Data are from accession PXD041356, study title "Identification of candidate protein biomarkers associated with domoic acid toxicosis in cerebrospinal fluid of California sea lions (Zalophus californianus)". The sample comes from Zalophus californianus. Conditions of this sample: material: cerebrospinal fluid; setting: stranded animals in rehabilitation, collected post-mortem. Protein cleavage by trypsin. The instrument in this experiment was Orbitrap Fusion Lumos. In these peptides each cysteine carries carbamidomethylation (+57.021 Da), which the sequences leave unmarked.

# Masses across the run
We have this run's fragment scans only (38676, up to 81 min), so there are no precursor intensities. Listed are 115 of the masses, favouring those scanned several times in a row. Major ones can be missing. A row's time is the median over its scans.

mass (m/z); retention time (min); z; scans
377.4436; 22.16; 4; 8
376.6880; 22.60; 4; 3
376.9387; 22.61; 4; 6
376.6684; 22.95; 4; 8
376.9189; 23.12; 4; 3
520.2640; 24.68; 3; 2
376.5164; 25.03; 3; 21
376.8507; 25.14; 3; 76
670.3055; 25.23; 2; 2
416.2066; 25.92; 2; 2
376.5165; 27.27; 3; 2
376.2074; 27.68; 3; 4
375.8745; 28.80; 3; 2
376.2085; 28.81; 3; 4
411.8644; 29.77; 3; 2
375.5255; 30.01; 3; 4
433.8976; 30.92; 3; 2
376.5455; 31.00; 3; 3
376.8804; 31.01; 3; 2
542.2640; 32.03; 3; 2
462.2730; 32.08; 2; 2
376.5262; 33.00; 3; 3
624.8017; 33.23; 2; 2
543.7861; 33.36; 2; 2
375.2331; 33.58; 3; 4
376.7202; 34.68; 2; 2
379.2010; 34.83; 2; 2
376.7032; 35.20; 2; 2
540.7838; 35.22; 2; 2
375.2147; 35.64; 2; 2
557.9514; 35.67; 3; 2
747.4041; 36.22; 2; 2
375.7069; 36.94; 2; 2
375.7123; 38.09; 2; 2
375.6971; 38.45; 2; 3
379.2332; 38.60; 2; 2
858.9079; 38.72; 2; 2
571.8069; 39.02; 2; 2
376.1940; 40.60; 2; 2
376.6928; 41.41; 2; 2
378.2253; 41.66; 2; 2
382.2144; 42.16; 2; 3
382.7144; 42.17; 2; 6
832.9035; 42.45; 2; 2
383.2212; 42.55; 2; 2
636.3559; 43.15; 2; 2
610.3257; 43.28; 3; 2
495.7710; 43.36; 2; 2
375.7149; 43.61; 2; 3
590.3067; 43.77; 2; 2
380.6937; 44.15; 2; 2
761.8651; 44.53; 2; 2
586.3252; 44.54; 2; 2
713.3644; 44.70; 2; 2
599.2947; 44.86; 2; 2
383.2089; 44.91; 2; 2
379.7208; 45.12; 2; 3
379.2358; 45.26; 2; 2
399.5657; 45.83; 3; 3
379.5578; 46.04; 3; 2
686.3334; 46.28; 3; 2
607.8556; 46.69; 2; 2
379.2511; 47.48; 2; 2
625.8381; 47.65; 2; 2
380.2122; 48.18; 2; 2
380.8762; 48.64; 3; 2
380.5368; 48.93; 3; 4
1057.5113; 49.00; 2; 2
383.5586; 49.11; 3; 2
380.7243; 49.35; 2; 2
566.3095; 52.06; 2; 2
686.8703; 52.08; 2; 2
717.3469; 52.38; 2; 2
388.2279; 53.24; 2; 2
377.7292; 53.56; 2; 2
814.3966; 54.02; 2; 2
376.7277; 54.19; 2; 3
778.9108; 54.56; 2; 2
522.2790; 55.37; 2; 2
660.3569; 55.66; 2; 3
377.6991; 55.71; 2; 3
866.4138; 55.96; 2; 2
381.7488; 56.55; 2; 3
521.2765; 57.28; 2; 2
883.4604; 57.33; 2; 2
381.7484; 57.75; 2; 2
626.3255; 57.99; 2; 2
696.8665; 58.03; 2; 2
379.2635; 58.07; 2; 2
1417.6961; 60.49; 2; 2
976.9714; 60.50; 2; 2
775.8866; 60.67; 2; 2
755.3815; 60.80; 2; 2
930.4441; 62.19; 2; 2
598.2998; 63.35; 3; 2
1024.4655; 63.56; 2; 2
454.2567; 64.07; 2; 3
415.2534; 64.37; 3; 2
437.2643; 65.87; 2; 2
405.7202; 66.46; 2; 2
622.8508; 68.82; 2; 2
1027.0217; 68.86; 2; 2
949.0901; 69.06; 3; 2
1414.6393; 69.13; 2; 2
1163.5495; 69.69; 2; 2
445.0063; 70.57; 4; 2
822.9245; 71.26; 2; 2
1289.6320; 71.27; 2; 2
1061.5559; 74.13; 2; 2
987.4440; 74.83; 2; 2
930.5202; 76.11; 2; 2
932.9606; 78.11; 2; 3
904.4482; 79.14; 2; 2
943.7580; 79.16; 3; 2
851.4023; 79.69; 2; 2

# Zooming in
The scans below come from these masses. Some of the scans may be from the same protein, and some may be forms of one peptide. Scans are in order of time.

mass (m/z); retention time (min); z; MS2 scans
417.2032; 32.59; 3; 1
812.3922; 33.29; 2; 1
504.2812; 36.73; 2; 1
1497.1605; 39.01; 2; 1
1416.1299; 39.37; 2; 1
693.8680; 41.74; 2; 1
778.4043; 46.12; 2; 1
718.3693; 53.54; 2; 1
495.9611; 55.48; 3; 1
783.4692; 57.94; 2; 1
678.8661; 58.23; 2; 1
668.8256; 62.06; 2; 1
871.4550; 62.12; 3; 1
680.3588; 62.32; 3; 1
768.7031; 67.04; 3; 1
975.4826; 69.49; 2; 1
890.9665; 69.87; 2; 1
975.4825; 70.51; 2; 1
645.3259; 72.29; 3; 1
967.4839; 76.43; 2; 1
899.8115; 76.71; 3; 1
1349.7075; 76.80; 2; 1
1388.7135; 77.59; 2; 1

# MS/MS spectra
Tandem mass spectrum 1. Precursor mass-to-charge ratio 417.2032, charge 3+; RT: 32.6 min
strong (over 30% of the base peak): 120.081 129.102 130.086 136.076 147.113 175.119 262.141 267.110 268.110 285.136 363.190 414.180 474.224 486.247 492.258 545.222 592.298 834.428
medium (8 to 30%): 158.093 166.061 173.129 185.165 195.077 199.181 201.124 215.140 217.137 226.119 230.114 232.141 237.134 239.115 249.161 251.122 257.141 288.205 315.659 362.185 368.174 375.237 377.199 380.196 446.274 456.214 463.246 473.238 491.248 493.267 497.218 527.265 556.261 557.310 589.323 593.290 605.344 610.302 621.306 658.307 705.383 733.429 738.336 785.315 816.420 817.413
Ions assigned: imm(F) = 120.08, y1-H2O = 129.10, y1-NH3 = 130.09, y1 = 147.11, a2 = 251.12, y2 = 262.14, internal HEL-H2O = 362.19, y3 = 363.19, internal HEL = 380.20, internal FHE = 414.18, y4-H2O = 473.24, y4-NH3 = 474.22, y8(2+) = 486.25, y4 = 491.25, internal FHEL = 527.27, b4 = 545.22, y5 = 592.30, b5 = 658.31, y6 = 705.38, y7-H2O = 816.42, y7 = 834.43
Possible sequences: {"MFHELTQTDK": "near certain"}

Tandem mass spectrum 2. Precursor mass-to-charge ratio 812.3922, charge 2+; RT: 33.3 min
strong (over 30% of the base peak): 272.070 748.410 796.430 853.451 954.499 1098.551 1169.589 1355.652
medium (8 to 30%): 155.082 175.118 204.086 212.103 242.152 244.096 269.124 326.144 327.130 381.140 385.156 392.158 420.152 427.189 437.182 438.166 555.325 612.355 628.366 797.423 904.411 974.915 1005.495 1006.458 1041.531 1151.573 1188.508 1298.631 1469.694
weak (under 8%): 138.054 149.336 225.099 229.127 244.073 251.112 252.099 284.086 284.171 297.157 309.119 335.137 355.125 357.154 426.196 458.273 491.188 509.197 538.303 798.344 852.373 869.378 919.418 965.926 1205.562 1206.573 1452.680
Ions assigned: y1 = 175.12, b2 = 225.10, b3 = 326.14, b4-H2O = 437.18, b7 = 852.37, y9 = 1169.59, y10 = 1298.63, y12-NH3 = 1469.69
Possible sequences: {"HSTEM[Oxidation]LHNLNQQR": "very likely"}

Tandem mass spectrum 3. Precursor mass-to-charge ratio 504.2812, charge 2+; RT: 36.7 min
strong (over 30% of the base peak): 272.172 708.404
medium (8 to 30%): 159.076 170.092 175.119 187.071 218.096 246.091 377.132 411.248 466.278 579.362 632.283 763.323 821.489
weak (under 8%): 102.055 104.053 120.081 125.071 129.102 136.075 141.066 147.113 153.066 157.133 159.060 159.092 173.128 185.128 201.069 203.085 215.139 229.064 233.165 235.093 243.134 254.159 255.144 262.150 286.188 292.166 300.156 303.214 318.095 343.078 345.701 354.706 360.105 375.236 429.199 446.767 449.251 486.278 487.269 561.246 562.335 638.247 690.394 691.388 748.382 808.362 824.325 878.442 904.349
Ions assigned: imm(E) = 102.06, imm(Y) = 136.08, a2 = 159.08, y1 = 175.12, b2 = 187.07, y2-NH3 = 286.19, b3 = 300.16, y2 = 303.21, y5-H2O(2+) = 345.70, y5(2+) = 354.71, y6(2+) = 411.25, b4 = 429.20, y7(2+) = 446.77, y3-NH3 = 449.25, y3 = 466.28, y4-NH3 = 562.34, y4 = 579.36, y5-H2O = 690.39, y5 = 708.40, y6 = 821.49
Possible sequences: {"DALEIYKR": "very likely"}

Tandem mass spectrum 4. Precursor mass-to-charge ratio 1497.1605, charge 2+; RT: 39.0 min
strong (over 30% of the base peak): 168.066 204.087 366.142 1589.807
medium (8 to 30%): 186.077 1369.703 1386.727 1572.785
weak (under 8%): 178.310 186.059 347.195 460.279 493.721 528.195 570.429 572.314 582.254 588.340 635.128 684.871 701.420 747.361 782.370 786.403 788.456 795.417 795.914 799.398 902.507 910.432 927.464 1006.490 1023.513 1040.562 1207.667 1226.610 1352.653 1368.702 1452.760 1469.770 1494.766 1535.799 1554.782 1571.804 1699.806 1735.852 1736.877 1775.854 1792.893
Ions assigned: oxonium HexNAc-2H2O = 168.07, oxonium HexNAc-H2O = 186.08, oxonium HexNAc = 204.09, y3 = 347.20, oxonium HexHexNAc = 366.14, y4 = 460.28, oxonium Hex2HexNAc = 528.20, b5-NH3 = 582.25, y5 = 588.34, y6 = 701.42, b7-NH3 = 782.37, y7 = 788.46, Y1(2+) = 795.42, Y1(2+) isotope = 795.91, b7 = 799.40, y8 = 902.51, b8-NH3 = 910.43, b8 = 927.46, b9-NH3 = 1023.51, Y0 = 1386.73, Y1 = 1589.81, Y1+Fuc = 1735.85, Y2 = 1792.89
Possible sequences: {"QELN[Glycan:HexNAc4Hex4Fuc1]NSLQIAEK": "very likely"}

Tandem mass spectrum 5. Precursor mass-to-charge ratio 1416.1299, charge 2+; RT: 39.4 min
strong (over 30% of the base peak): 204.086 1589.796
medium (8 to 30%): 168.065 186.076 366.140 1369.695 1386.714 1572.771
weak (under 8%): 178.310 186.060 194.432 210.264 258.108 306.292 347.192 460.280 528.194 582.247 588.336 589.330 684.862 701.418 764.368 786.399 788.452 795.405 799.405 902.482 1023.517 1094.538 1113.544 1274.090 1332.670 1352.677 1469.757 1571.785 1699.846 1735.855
Ions assigned: oxonium HexNAc-2H2O = 168.07, oxonium HexNAc-H2O = 186.08, oxonium HexNAc = 204.09, b2 = 258.11, y3 = 347.19, oxonium HexHexNAc = 366.14, y4 = 460.28, oxonium Hex2HexNAc = 528.19, b5-NH3 = 582.25, y5 = 588.34, y6 = 701.42, y7 = 788.45, Y1(2+) = 795.41, b7 = 799.41, b9-NH3 = 1023.52, b10-NH3 = 1094.54, Y0 = 1386.71, Y1 = 1589.80, Y1+Fuc = 1735.86
Possible sequences: {"QELN[Glycan:HexNAc4Hex3Fuc1]NSLQIAEK": "very likely"}

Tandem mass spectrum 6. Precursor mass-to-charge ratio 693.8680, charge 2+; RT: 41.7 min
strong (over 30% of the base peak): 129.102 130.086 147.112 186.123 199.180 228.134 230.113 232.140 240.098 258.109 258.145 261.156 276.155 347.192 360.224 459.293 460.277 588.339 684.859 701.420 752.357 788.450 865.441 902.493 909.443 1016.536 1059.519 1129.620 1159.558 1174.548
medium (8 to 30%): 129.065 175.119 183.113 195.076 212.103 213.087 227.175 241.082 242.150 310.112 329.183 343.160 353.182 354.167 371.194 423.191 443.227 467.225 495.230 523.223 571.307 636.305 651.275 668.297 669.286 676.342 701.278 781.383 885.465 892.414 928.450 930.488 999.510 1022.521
Ions assigned: y1-H2O = 129.10, y1-NH3 = 130.09, y1 = 147.11, internal LN = 228.13, a2 = 230.11, b2-H2O = 240.10, b2-NH3 = 241.08, internal LQ = 242.15, b2 = 258.11, y2-H2O = 258.15, y2 = 276.16, y3-H2O = 329.18, y3 = 347.19, b3-H2O = 353.18, b3-NH3 = 354.17, b3 = 371.19, internal NSLQ = 443.23, y4 = 460.28, b4-H2O = 467.23, y5-NH3 = 571.31, y5 = 588.34, b6-H2O = 668.30, b6-NH3 = 669.29, p-H2O(2+) = 684.86, y6 = 701.42, b7-H2O = 781.38, y7 = 788.45, y8-NH3 = 885.47, y8 = 902.49, b8-H2O = 909.44, y9-NH3 = 999.51, y9 = 1016.54, b9-H2O = 1022.52, y10 = 1129.62
Possible sequences: {"QELNNSLQIAEK": "near certain"}

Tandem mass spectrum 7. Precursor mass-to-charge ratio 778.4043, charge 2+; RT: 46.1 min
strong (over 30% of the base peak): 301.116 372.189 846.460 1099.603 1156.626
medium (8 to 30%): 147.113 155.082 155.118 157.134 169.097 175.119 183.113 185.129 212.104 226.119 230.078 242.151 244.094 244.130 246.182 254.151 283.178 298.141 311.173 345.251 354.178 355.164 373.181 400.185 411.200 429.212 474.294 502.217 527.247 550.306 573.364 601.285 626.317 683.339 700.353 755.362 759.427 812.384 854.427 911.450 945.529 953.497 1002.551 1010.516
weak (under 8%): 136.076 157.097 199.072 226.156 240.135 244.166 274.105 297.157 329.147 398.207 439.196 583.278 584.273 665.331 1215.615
Ions assigned: y1 = 147.11, internal GP = 155.08, internal GV = 157.10, internal GPG = 212.10, internal GVS-H2O = 226.12, b3 = 244.09, internal GVS = 244.13, y2 = 246.18, internal VGP = 254.15, internal SGE = 274.11, b4 = 301.12, internal GVGP = 311.17, internal DGVG = 329.15, y3 = 345.25, a5 = 372.19, internal PGVSG = 398.21, b5 = 400.19, b6-H2O = 439.20, y4 = 474.29, internal PGVSGE = 527.25, y11(2+) = 550.31, y5 = 573.36, y7 = 759.43, y8 = 846.46, y9 = 945.53, y10 = 1002.55, y11 = 1099.60, y12 = 1156.63
Possible sequences: {"GADGVGPGVSGEVEVVK": "near certain"}

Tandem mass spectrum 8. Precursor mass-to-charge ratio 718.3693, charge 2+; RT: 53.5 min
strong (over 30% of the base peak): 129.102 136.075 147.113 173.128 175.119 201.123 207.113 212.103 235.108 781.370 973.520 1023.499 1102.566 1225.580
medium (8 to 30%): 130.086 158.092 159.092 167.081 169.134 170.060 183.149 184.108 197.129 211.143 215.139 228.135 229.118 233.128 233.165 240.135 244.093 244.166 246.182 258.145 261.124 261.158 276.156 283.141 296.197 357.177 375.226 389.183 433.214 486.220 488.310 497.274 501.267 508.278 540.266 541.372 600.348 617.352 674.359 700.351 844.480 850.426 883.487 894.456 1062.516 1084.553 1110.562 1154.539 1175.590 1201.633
Ions assigned: y1-H2O = 129.10, y1-NH3 = 130.09, imm(Y) = 136.08, y1 = 147.11, a2 = 207.11, b2 = 235.11, y2-H2O = 258.15, y2 = 276.16, internal ENL = 357.18, y3 = 375.23, internal EENL = 486.22, y4 = 488.31, y5 = 617.35, y7 = 844.48, y8 = 973.52, y9-H2O = 1084.55, y9 = 1102.57, y10 = 1201.63
Possible sequences: {"AYVEENLELVEK": "near certain"}

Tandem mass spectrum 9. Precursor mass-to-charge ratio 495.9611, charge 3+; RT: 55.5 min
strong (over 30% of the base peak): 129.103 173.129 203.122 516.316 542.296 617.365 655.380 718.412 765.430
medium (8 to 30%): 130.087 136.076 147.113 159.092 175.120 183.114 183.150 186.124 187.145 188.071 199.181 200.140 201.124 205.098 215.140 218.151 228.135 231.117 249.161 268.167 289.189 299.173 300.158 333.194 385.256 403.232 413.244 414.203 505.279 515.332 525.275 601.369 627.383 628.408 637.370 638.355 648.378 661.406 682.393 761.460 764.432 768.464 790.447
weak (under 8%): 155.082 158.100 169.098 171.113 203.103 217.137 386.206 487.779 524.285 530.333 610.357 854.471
Ions assigned: y1-H2O = 129.10, y1-NH3 = 130.09, y1 = 147.11, internal LG = 171.11, internal IT-CO = 187.15, y2-H2O = 200.14, y2-NH3 = 201.12, internal TT = 203.10, internal IT = 215.14, y2 = 218.15, internal NL = 228.14, y3 = 289.19, internal LNA = 299.17, internal LGE = 300.16, y4-NH3 = 386.21, y4 = 403.23, internal LGEL = 413.24, internal NLGE = 414.20, y5 = 516.32, b5-H2O = 524.29, b5 = 542.30, y6 = 617.37, a6 = 627.38, b6-H2O = 637.37, b6-NH3 = 638.36, b6 = 655.38, y7 = 718.41, b7 = 768.46
Possible sequences: {"KNLGELITTLNAAK": "near certain"}

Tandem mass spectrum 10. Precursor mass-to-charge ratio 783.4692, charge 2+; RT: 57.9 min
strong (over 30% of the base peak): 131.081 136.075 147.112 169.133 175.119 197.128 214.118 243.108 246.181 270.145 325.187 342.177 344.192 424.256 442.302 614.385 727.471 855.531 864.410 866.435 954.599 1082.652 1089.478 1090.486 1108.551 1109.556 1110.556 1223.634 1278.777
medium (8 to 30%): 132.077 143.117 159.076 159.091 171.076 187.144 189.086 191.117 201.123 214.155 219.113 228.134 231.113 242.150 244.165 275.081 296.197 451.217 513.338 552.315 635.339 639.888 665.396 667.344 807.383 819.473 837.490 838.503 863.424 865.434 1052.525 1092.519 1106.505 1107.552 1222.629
Ions assigned: y1 = 147.11, b2-H2O = 171.08, b2 = 189.09, y2 = 246.18, b3-H2O = 270.15, internal VPV = 296.20, internal PVQ = 325.19, internal VPVQ = 424.26, y4 = 442.30, y5 = 513.34, internal PVQVQ = 552.32, y6 = 614.39, y12(2+) = 639.89, internal PVQVQL = 665.40, y7 = 727.47, y8-NH3 = 838.50, y8 = 855.53, y9 = 954.60, y10 = 1082.65, y12 = 1278.78
Possible sequences: {"STVPVQVQLTAPVVK": "near certain"}

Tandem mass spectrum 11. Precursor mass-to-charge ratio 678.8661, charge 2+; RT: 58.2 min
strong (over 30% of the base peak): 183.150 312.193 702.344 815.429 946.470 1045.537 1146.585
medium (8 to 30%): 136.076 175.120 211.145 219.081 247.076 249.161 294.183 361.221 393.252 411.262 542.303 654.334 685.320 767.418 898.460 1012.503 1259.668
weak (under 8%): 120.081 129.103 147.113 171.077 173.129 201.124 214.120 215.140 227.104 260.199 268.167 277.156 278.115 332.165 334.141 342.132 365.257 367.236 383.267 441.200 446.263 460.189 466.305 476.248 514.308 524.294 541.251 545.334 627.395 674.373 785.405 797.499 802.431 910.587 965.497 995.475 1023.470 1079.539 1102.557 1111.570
Ions assigned: internal TV-CO = 173.13, y1 = 175.12, a2 = 183.15, internal TV = 201.12, b2 = 211.15, internal IT = 215.14, internal PE = 227.10, b3-H2O = 294.18, b3 = 312.19, internal TVM = 332.17, internal PED = 342.13, y3 = 361.22, a4 = 383.27, b4-H2O = 393.25, b4 = 411.26, internal PEDV = 441.20, y4 = 476.25, a5 = 514.31, b5-H2O = 524.29, b5 = 542.30, y6-NH3 = 685.32, y6 = 702.34, y7 = 815.43, y8 = 946.47, y9 = 1045.54, y10 = 1146.59, y11 = 1259.67
Possible sequences: {"PITVMIPEDVSR": "near certain"}

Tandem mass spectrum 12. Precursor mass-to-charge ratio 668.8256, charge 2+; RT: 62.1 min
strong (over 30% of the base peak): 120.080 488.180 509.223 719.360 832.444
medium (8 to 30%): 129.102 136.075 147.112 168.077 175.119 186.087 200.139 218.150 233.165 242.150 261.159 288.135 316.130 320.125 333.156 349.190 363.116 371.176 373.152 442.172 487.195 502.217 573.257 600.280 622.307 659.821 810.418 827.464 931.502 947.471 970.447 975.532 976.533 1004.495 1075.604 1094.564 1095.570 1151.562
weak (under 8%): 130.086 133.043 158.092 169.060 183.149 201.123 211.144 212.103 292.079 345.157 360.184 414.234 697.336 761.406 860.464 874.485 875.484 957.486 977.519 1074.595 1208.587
Ions assigned: imm(F) = 120.08, y1-H2O = 129.10, y1-NH3 = 130.09, imm(C(cam)) = 133.04, y1 = 147.11, a2 = 158.09, b2-H2O = 168.08, b2-NH3 = 169.06, internal LP-CO = 183.15, b2 = 186.09, y2-H2O = 200.14, y2-NH3 = 201.12, internal LP = 211.14, y2 = 218.15, internal CM = 292.08, b3-NH3 = 316.13, internal FGD = 320.13, b3 = 333.16, y3 = 349.19, y6(2+) = 360.18, internal CMA = 363.12, internal PIC = 371.18, b4-NH3 = 373.15, b5-H2O = 487.20, b5-NH3 = 488.18, internal PICM = 502.22, y4 = 509.22, internal PICMA = 573.26, b6-H2O = 600.28, y5 = 622.31, p-H2O(2+) = 659.82, b7-H2O = 697.34, y6 = 719.36, b8-H2O = 810.42, y7 = 832.44, y8 = 947.47, b9-H2O = 970.45, y9 = 1004.50, y10 = 1151.56, y11 = 1208.59
Possible sequences: {"QGFGDLPICMAK": "near certain"}

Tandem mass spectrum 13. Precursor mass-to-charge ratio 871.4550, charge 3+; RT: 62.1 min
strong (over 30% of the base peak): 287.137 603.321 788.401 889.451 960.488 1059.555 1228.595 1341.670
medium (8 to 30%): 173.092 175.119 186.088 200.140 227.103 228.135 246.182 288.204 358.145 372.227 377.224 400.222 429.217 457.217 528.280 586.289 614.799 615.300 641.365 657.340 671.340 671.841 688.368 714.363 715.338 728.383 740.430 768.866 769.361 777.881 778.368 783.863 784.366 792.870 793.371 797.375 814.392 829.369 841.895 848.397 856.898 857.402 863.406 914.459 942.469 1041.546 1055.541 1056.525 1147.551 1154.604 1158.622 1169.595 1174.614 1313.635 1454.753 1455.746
Ions assigned: b2 = 173.09, internal AN = 186.09, internal NL-CO = 200.14, internal PE = 227.10, internal NL = 228.14, y2 = 246.18, b3 = 287.14, internal PEM = 358.15, a4 = 372.23, y3 = 377.22, b4 = 400.22, internal PEMV = 457.22, b6 = 586.29, y5 = 603.32, b12(2+) = 614.80, b12(2+) isotope = 615.30, b13(2+) = 671.34, b13(2+) isotope = 671.84, y6-NH3 = 714.36, b7 = 715.34, y7 = 788.40, b8-NH3 = 797.38, b8 = 814.39, y8 = 889.45, y9-H2O = 942.47, y9 = 960.49, y10-H2O = 1041.55, b10 = 1056.53, y10 = 1059.56, y22-H2O(2+) = 1154.60, y11 = 1158.62, b12 = 1228.60, b13 = 1341.67, b14 = 1454.75, b14 isotope = 1455.75
Possible sequences: {"TANLGEEVNKGDILVVATGQPEMVK": "very likely"}

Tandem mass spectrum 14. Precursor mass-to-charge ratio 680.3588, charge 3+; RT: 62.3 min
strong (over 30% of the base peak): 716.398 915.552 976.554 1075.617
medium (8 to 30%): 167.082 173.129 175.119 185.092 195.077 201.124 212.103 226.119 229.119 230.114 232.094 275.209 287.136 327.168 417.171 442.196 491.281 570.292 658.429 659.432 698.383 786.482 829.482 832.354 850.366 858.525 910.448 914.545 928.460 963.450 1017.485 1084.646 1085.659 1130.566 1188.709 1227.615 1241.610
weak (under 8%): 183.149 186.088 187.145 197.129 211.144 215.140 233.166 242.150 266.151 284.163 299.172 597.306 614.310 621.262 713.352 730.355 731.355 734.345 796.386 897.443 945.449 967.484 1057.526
Ions assigned: no ion series assigned
Possible sequences: unidentified

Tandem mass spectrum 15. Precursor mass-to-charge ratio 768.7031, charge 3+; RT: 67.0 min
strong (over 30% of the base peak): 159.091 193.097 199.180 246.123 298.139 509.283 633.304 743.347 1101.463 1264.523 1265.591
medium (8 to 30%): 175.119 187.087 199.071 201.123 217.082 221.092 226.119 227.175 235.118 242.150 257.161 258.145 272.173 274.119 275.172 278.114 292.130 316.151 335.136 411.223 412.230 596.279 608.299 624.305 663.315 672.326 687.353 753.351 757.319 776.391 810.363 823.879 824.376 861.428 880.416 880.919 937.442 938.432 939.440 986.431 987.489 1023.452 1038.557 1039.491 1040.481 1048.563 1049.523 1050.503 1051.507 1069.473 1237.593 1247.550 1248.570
Ions assigned: imm(W) = 159.09, a2 = 193.10, b2 = 221.09, internal GAL = 242.15, y2-H2O = 257.16, y2-NH3 = 258.15, y2 = 275.17, internal YGA = 292.13, internal NYG = 335.14, y3 = 412.23, y4 = 509.28, y5 = 624.31, y10(2+) = 633.30, y6 = 753.35, internal PQTWED = 757.32, y7 = 939.44, y8-NH3 = 1023.45, y8 = 1040.48, y10-NH3 = 1248.57, y10 = 1265.59
Possible sequences: {"GYIWNYGALPQTWEDPHQK via the M+1 peak": "likely", "GYIWN[Deamidated]YGALPQTWEDPHQK": "long shot"}
The 1 Da shift has two readings: isotope or deamidation.

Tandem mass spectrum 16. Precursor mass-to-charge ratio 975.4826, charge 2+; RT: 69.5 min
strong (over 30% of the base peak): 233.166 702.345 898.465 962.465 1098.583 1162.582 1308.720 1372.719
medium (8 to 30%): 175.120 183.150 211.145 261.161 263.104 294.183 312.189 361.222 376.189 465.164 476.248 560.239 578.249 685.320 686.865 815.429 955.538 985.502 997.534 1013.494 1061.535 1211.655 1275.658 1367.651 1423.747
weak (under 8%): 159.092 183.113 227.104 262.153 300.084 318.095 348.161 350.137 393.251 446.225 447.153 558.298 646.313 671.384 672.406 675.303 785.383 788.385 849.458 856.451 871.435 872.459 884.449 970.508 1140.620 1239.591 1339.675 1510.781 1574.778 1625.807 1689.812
Relative to scan 11, the neutral mass is about 593.23 Da heavier. Recurring here: that scan's y1, y3, y4, y6 and y7.
Ions assigned: y1 = 175.12, internal PI-CO = 183.15, internal PI = 211.15, internal PE = 227.10, a2 = 233.17, b2 = 261.16, y2 = 262.15, internal FD = 263.10, internal DSD-H2O = 300.08, internal DSD = 318.10, internal TVM[Oxidation] = 348.16, internal FDS = 350.14, y3 = 361.22, b3 = 376.19, internal FDSD = 465.16, y4 = 476.25, internal PITVM[Oxidation] = 558.30, b5-H2O = 560.24, b5 = 578.25, internal PITVM[Oxidation]I = 671.38, b6 = 675.30, y6-NH3 = 685.32, y12(2+) = 686.87, y6 = 702.35, b7 = 788.39, y7 = 815.43, y8-CH4SO = 898.47, y8 = 962.47, y9-CH4SO = 997.53, y9 = 1061.54, y10-CH4SO = 1098.58, y10 = 1162.58, y11 = 1275.66, y12-CH4SO = 1308.72, y12 = 1372.72, y13-CH4SO = 1423.75, y14-CH4SO = 1510.78, y14 = 1574.78, y15-CH4SO = 1625.81, y15 = 1689.81
Possible sequences: {"LFDSDPITVM[Oxidation]IPEDVSR": "near certain"}

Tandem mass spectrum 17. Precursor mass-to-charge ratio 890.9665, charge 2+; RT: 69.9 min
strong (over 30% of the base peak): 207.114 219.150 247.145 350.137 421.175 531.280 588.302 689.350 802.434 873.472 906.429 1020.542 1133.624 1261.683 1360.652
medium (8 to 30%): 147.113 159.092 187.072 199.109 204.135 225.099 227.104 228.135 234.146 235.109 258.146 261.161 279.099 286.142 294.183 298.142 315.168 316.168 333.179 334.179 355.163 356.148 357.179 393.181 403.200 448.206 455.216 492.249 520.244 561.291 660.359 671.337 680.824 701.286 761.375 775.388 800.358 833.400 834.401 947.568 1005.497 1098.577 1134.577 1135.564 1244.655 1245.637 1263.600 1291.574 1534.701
Ions assigned: y1 = 147.11, internal DA = 187.07, a2 = 207.11, internal VQ = 228.14, y2 = 234.15, b2 = 235.11, internal LF = 261.16, internal YD = 279.10, internal DAV = 286.14, internal PAE = 298.14, b3 = 350.14, internal GPAE = 355.16, a4 = 393.18, b4 = 421.18, a5 = 492.25, b5 = 520.24, y5 = 531.28, y6 = 588.30, y7-H2O = 671.34, y7 = 689.35, y8 = 802.43, y9 = 873.47, y10 = 1020.54, y11 = 1133.62, y12-NH3 = 1244.66, y12 = 1261.68
Possible sequences: {"AYDAVQLFALTGPAESK": "near certain"}
Probably mixed in: FVSSPEEVMDVIDEGK/2 at m/z 890.92, with y2 = 204.14, b2 = 247.15, y3 = 333.18, b3 = 334.18, y4 = 448.21, y5 = 561.29, y6 = 660.36, y7 = 775.39, y8 = 906.43, y9 = 1005.50, y14 = 1534.70

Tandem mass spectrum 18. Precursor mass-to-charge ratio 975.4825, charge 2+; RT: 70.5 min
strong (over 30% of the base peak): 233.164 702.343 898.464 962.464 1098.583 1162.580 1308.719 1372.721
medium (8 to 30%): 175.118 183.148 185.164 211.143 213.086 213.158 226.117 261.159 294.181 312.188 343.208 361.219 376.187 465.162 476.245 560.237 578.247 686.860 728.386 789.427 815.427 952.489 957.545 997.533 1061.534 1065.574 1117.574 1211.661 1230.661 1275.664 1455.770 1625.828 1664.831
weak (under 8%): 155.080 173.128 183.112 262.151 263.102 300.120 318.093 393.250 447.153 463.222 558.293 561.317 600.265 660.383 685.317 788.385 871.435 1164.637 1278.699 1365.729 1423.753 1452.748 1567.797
The same precursor as scan 16. The peaks in common include scan 16's y6, y7, y8, y9, y10, y11, y12 and y12(2+).
Ions assigned: y1 = 175.12, internal PI-CO = 183.15, internal PI = 211.14, internal DP = 213.09, a2 = 233.16, b2 = 261.16, y2 = 262.15, internal FD = 263.10, internal SDP = 300.12, internal DSD = 318.09, y3-H2O = 343.21, y3 = 361.22, b3 = 376.19, b4 = 463.22, internal FDSD = 465.16, y4 = 476.25, internal PITVM[Oxidation] = 558.29, b5-H2O = 560.24, b5 = 578.25, y6-NH3 = 685.32, y12(2+) = 686.86, y6 = 702.34, b7 = 788.39, y7 = 815.43, y8-CH4SO = 898.46, y8 = 962.46, y9-CH4SO = 997.53, y9 = 1061.53, y10-CH4SO = 1098.58, y10 = 1162.58, y11-CH4SO = 1211.66, y11 = 1275.66, y12-CH4SO = 1308.72, y12 = 1372.72, y13-CH4SO = 1423.75
Possible sequences: {"LFDSDPITVM[Oxidation]IPEDVSR": "near certain"}

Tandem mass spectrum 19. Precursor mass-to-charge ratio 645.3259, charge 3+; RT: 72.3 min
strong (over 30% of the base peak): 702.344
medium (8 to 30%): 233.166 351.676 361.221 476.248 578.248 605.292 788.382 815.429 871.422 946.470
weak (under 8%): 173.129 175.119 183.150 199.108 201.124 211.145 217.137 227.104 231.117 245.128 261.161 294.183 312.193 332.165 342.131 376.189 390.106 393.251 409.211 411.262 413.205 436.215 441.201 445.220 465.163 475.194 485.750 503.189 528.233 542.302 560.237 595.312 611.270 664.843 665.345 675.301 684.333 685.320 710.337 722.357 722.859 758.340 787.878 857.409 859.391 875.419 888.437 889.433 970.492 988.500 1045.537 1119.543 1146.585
Relative to scan 18, this peptide measures about 15.99 Da lighter. The peaks in common include that scan's b3, b5, b7, y1, y3, y4, y6 and y7. Moved by the same mass: scan 18's y8 to 946.47, y9 to 1045.54, y10 to 1146.59.
Ions assigned: internal TV-CO = 173.13, y1 = 175.12, internal PI-CO = 183.15, internal PE-CO = 199.11, internal TV = 201.12, internal PI = 211.15, internal PE = 227.10, internal VM = 231.12, a2 = 233.17, y2-NH3 = 245.13, b2 = 261.16, internal PIT-H2O = 294.18, internal PIT = 312.19, internal TVM = 332.17, internal PED = 342.13, y6(2+) = 351.68, y3 = 361.22, b3 = 376.19, internal PITV = 411.26, internal SDPI = 413.21, internal PEDV = 441.20, internal FDSD = 465.16, y4 = 476.25, internal PEDVS = 528.23, internal PITVM = 542.30, b5-H2O = 560.24, b5 = 578.25, y5 = 605.29, b6 = 675.30, y6-H2O = 684.33, y6-NH3 = 685.32, y6 = 702.34, b7 = 788.38, y7 = 815.43, b8-H2O = 871.42, b8 = 889.43, y8 = 946.47, b9-H2O = 970.49, b9 = 988.50, y9 = 1045.54, b10 = 1119.54, y10 = 1146.59
Possible sequences: {"LFDSDPITVMIPEDVSR": "near certain"}

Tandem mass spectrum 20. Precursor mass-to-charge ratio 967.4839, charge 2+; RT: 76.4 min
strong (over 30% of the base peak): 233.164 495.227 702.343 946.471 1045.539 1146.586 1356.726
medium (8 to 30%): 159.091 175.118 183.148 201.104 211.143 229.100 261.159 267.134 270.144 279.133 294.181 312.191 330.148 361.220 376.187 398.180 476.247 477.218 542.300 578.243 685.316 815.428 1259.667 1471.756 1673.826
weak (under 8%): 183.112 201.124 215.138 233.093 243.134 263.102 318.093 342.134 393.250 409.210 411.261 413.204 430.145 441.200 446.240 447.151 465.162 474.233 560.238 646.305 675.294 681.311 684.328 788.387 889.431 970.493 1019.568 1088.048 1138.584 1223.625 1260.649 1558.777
The same neutral mass as scan 19, at another charge, but 4 min later. Shared peaks include scan 19's y1, y3, y4, y6, y7, y8, y9 and y10.
Ions assigned: y1 = 175.12, internal TV-H2O = 183.11, internal PI-CO = 183.15, internal TV = 201.12, internal PI = 211.14, internal IT = 215.14, a2 = 233.16, b2 = 261.16, internal FD = 263.10, internal PIT-H2O = 294.18, internal PIT = 312.19, internal DSD = 318.09, y3 = 361.22, b3 = 376.19, internal PITV = 411.26, internal SDPI = 413.20, internal PEDV = 441.20, internal FDSD = 465.16, y4 = 476.25, internal PITVM = 542.30, b5-H2O = 560.24, b5 = 578.24, b6 = 675.29, y6-H2O = 684.33, y6-NH3 = 685.32, y6 = 702.34, b7 = 788.39, y7 = 815.43, b8 = 889.43, y8 = 946.47, b9-H2O = 970.49, y9 = 1045.54, y10 = 1146.59, y11 = 1259.67, y12 = 1356.73, y13 = 1471.76, y14 = 1558.78, y15 = 1673.83
Possible sequences: {"LFDSDPITVMIPEDVSR": "near certain"}

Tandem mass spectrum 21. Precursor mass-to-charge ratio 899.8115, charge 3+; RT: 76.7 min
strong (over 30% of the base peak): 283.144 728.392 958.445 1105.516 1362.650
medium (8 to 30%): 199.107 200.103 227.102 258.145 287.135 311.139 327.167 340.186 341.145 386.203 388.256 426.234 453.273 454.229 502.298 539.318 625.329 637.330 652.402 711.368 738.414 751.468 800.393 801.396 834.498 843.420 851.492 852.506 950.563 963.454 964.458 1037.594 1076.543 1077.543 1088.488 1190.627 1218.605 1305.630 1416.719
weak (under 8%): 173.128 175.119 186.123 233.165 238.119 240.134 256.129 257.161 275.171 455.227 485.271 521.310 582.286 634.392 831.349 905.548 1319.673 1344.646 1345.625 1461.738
Ions assigned: internal PE-CO = 199.11, b3 = 200.10, internal PE = 227.10, internal PGT-H2O = 238.12, internal AAP = 240.13, internal PGT = 256.13, y2-H2O = 257.16, y2-NH3 = 258.15, y2 = 275.17, internal TAN = 287.14, internal APGT = 327.17, internal PEN = 341.15, internal VTAN = 386.20, y3 = 388.26, internal PGTAV = 426.23, internal PENL = 454.23, b6 = 455.23, y4-NH3 = 485.27, y4 = 502.30, internal PGTAVL = 539.32, internal PENLQ = 582.29, b8 = 625.33, y6-NH3 = 711.37, y6 = 728.39, b9 = 738.41, y7 = 843.42, b10 = 851.49, b11 = 950.56, y8 = 958.45, y9-NH3 = 1088.49, y9 = 1105.52, y10 = 1218.61, y11 = 1305.63, y12-H2O = 1344.65, y12-NH3 = 1345.63, y12 = 1362.65
Possible sequences: {"GAAPGTAVLLVTANVGSLFDDPENLQK": "near certain"}

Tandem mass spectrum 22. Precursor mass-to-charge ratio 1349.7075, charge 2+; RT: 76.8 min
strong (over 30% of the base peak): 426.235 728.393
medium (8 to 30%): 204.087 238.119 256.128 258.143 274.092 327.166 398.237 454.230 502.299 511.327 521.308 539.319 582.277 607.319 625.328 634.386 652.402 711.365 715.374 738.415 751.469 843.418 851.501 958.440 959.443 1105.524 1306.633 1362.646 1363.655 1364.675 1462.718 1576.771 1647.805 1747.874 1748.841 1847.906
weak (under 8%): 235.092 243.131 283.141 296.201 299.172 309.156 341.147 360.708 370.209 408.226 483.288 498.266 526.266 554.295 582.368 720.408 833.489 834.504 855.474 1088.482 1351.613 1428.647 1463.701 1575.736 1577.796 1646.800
Ions assigned: internal PGT-H2O = 238.12, internal PGT = 256.13, y2-NH3 = 258.14, internal APGT = 327.17, internal PEN = 341.15, internal PGTAV = 426.24, internal PENL = 454.23, a7 = 498.27, y4 = 502.30, b7 = 526.27, internal PGTAVL = 539.32, b8-H2O = 607.32, b8 = 625.33, y6-NH3 = 711.37, b9-H2O = 720.41, y6 = 728.39, b9 = 738.42, b10-H2O = 833.49, y7 = 843.42, b10 = 851.50, y8 = 958.44, y9-NH3 = 1088.48, y9 = 1105.52, y12 = 1362.65, y12 isotope = 1363.66, y14 = 1576.77, y15 = 1647.81, y16 = 1748.84, y17 = 1847.91
Possible sequences: {"GAAPGTAVLLVTAN[Deamidated]VGSLFDDPENLQK": "long shot"}

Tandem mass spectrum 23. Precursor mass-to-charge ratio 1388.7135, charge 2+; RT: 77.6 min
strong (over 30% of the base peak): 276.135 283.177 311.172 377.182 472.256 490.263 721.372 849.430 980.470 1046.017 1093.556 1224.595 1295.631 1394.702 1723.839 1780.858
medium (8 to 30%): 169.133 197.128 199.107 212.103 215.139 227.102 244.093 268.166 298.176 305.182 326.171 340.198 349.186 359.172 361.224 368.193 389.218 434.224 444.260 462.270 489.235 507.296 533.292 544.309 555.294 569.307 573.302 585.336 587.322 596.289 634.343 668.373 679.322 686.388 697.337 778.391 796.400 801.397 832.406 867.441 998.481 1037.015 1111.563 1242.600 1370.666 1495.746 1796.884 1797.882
Ions assigned: internal PV-CO = 169.13, internal PV = 197.13, internal TP = 199.11, internal PGG = 212.10, internal IT = 215.14, b3 = 276.14, internal TPV = 298.18, y3 = 305.18, internal VPGG = 311.17, a4 = 361.22, internal PGGVG = 368.19, b4 = 389.22, y4 = 434.22, a5 = 462.27, b5-H2O = 472.26, b5 = 490.26, internal PVPGGV = 507.30, y5 = 533.29, b6-H2O = 569.31, b6 = 587.32, y6 = 634.34, b7-H2O = 668.37, b7 = 686.39, y7 = 721.37, y8-NH3 = 832.41, y8 = 849.43, y9 = 980.47, y21-H2O(2+) = 1037.02, y21(2+) = 1046.02, y10 = 1093.56, y11 = 1224.60, y12 = 1295.63, y13 = 1394.70, y14 = 1495.75, y16 = 1723.84, y17 = 1780.86
Possible sequences: {"AGFITPVPGGVGPMTVAMLMQSTVESAK": "near certain"}

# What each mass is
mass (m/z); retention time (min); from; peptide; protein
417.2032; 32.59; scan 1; MFHELTQTDK; MTHFD1
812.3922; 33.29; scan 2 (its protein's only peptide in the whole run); HSTEM[Oxidation]LHNLNQQR; PATZ1 (rests on one peptide)
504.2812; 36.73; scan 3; DALEIYKR; -
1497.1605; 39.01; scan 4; QELN[Glycan:HexNAc4Hex4Fuc1]NSLQIAEK; CLU
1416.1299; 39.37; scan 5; QELN[Glycan:HexNAc4Hex3Fuc1]NSLQIAEK; CLU
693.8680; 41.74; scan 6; QELNNSLQIAEK; CLU
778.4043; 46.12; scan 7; GADGVGPGVSGEVEVVK; MAPK3
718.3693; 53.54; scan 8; AYVEENLELVEK; MTHFD1
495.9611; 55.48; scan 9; KNLGELITTLNAAK; TPI1
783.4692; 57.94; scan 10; STVPVQVQLTAPVVK; RCC1
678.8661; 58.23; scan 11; PITVMIPEDVSR; CLU
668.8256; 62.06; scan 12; QGFGDLPICMAK; MTHFD1
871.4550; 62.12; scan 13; TANLGEEVNKGDILVVATGQPEMVK; MTHFD1
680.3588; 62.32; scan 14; unlabelled; -
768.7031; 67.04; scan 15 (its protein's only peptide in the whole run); GYIWNYGALPQTWEDPHQK via the M+1 peak (uncertain); PPA2 (rests on one peptide)
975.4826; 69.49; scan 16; LFDSDPITVM[Oxidation]IPEDVSR; CLU
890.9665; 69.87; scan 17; AYDAVQLFALTGPAESK; GNAZ
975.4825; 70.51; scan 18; LFDSDPITVM[Oxidation]IPEDVSR; CLU
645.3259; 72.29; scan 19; LFDSDPITVMIPEDVSR; CLU
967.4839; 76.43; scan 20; LFDSDPITVMIPEDVSR; CLU
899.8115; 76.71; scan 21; GAAPGTAVLLVTANVGSLFDDPENLQK; INPP5A
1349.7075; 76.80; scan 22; GAAPGTAVLLVTAN[Deamidated]VGSLFDDPENLQK (only a guess); INPP5A, if the peptide is right
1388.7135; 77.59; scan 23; AGFITPVPGGVGPMTVAMLMQSTVESAK; MTHFD1

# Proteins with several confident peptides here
- Scans 1, 8, 12, 13 and 23: 5 peptides of C-1-tetrahydrofolate synthase, cytoplasmic (MTHFD1, A0A6J2B377). These scans cover residues 199-223, 265-292, 464-473, 722-733 and 855-866 of its 935 residues.
- Scans 4, 5, 6, 11, 16, 18, 19 and 20: 3 peptides of Clusterin (CLU, A0A6J2DAG9). These scans cover residues 320-331 and 404-420 of its 444 residues.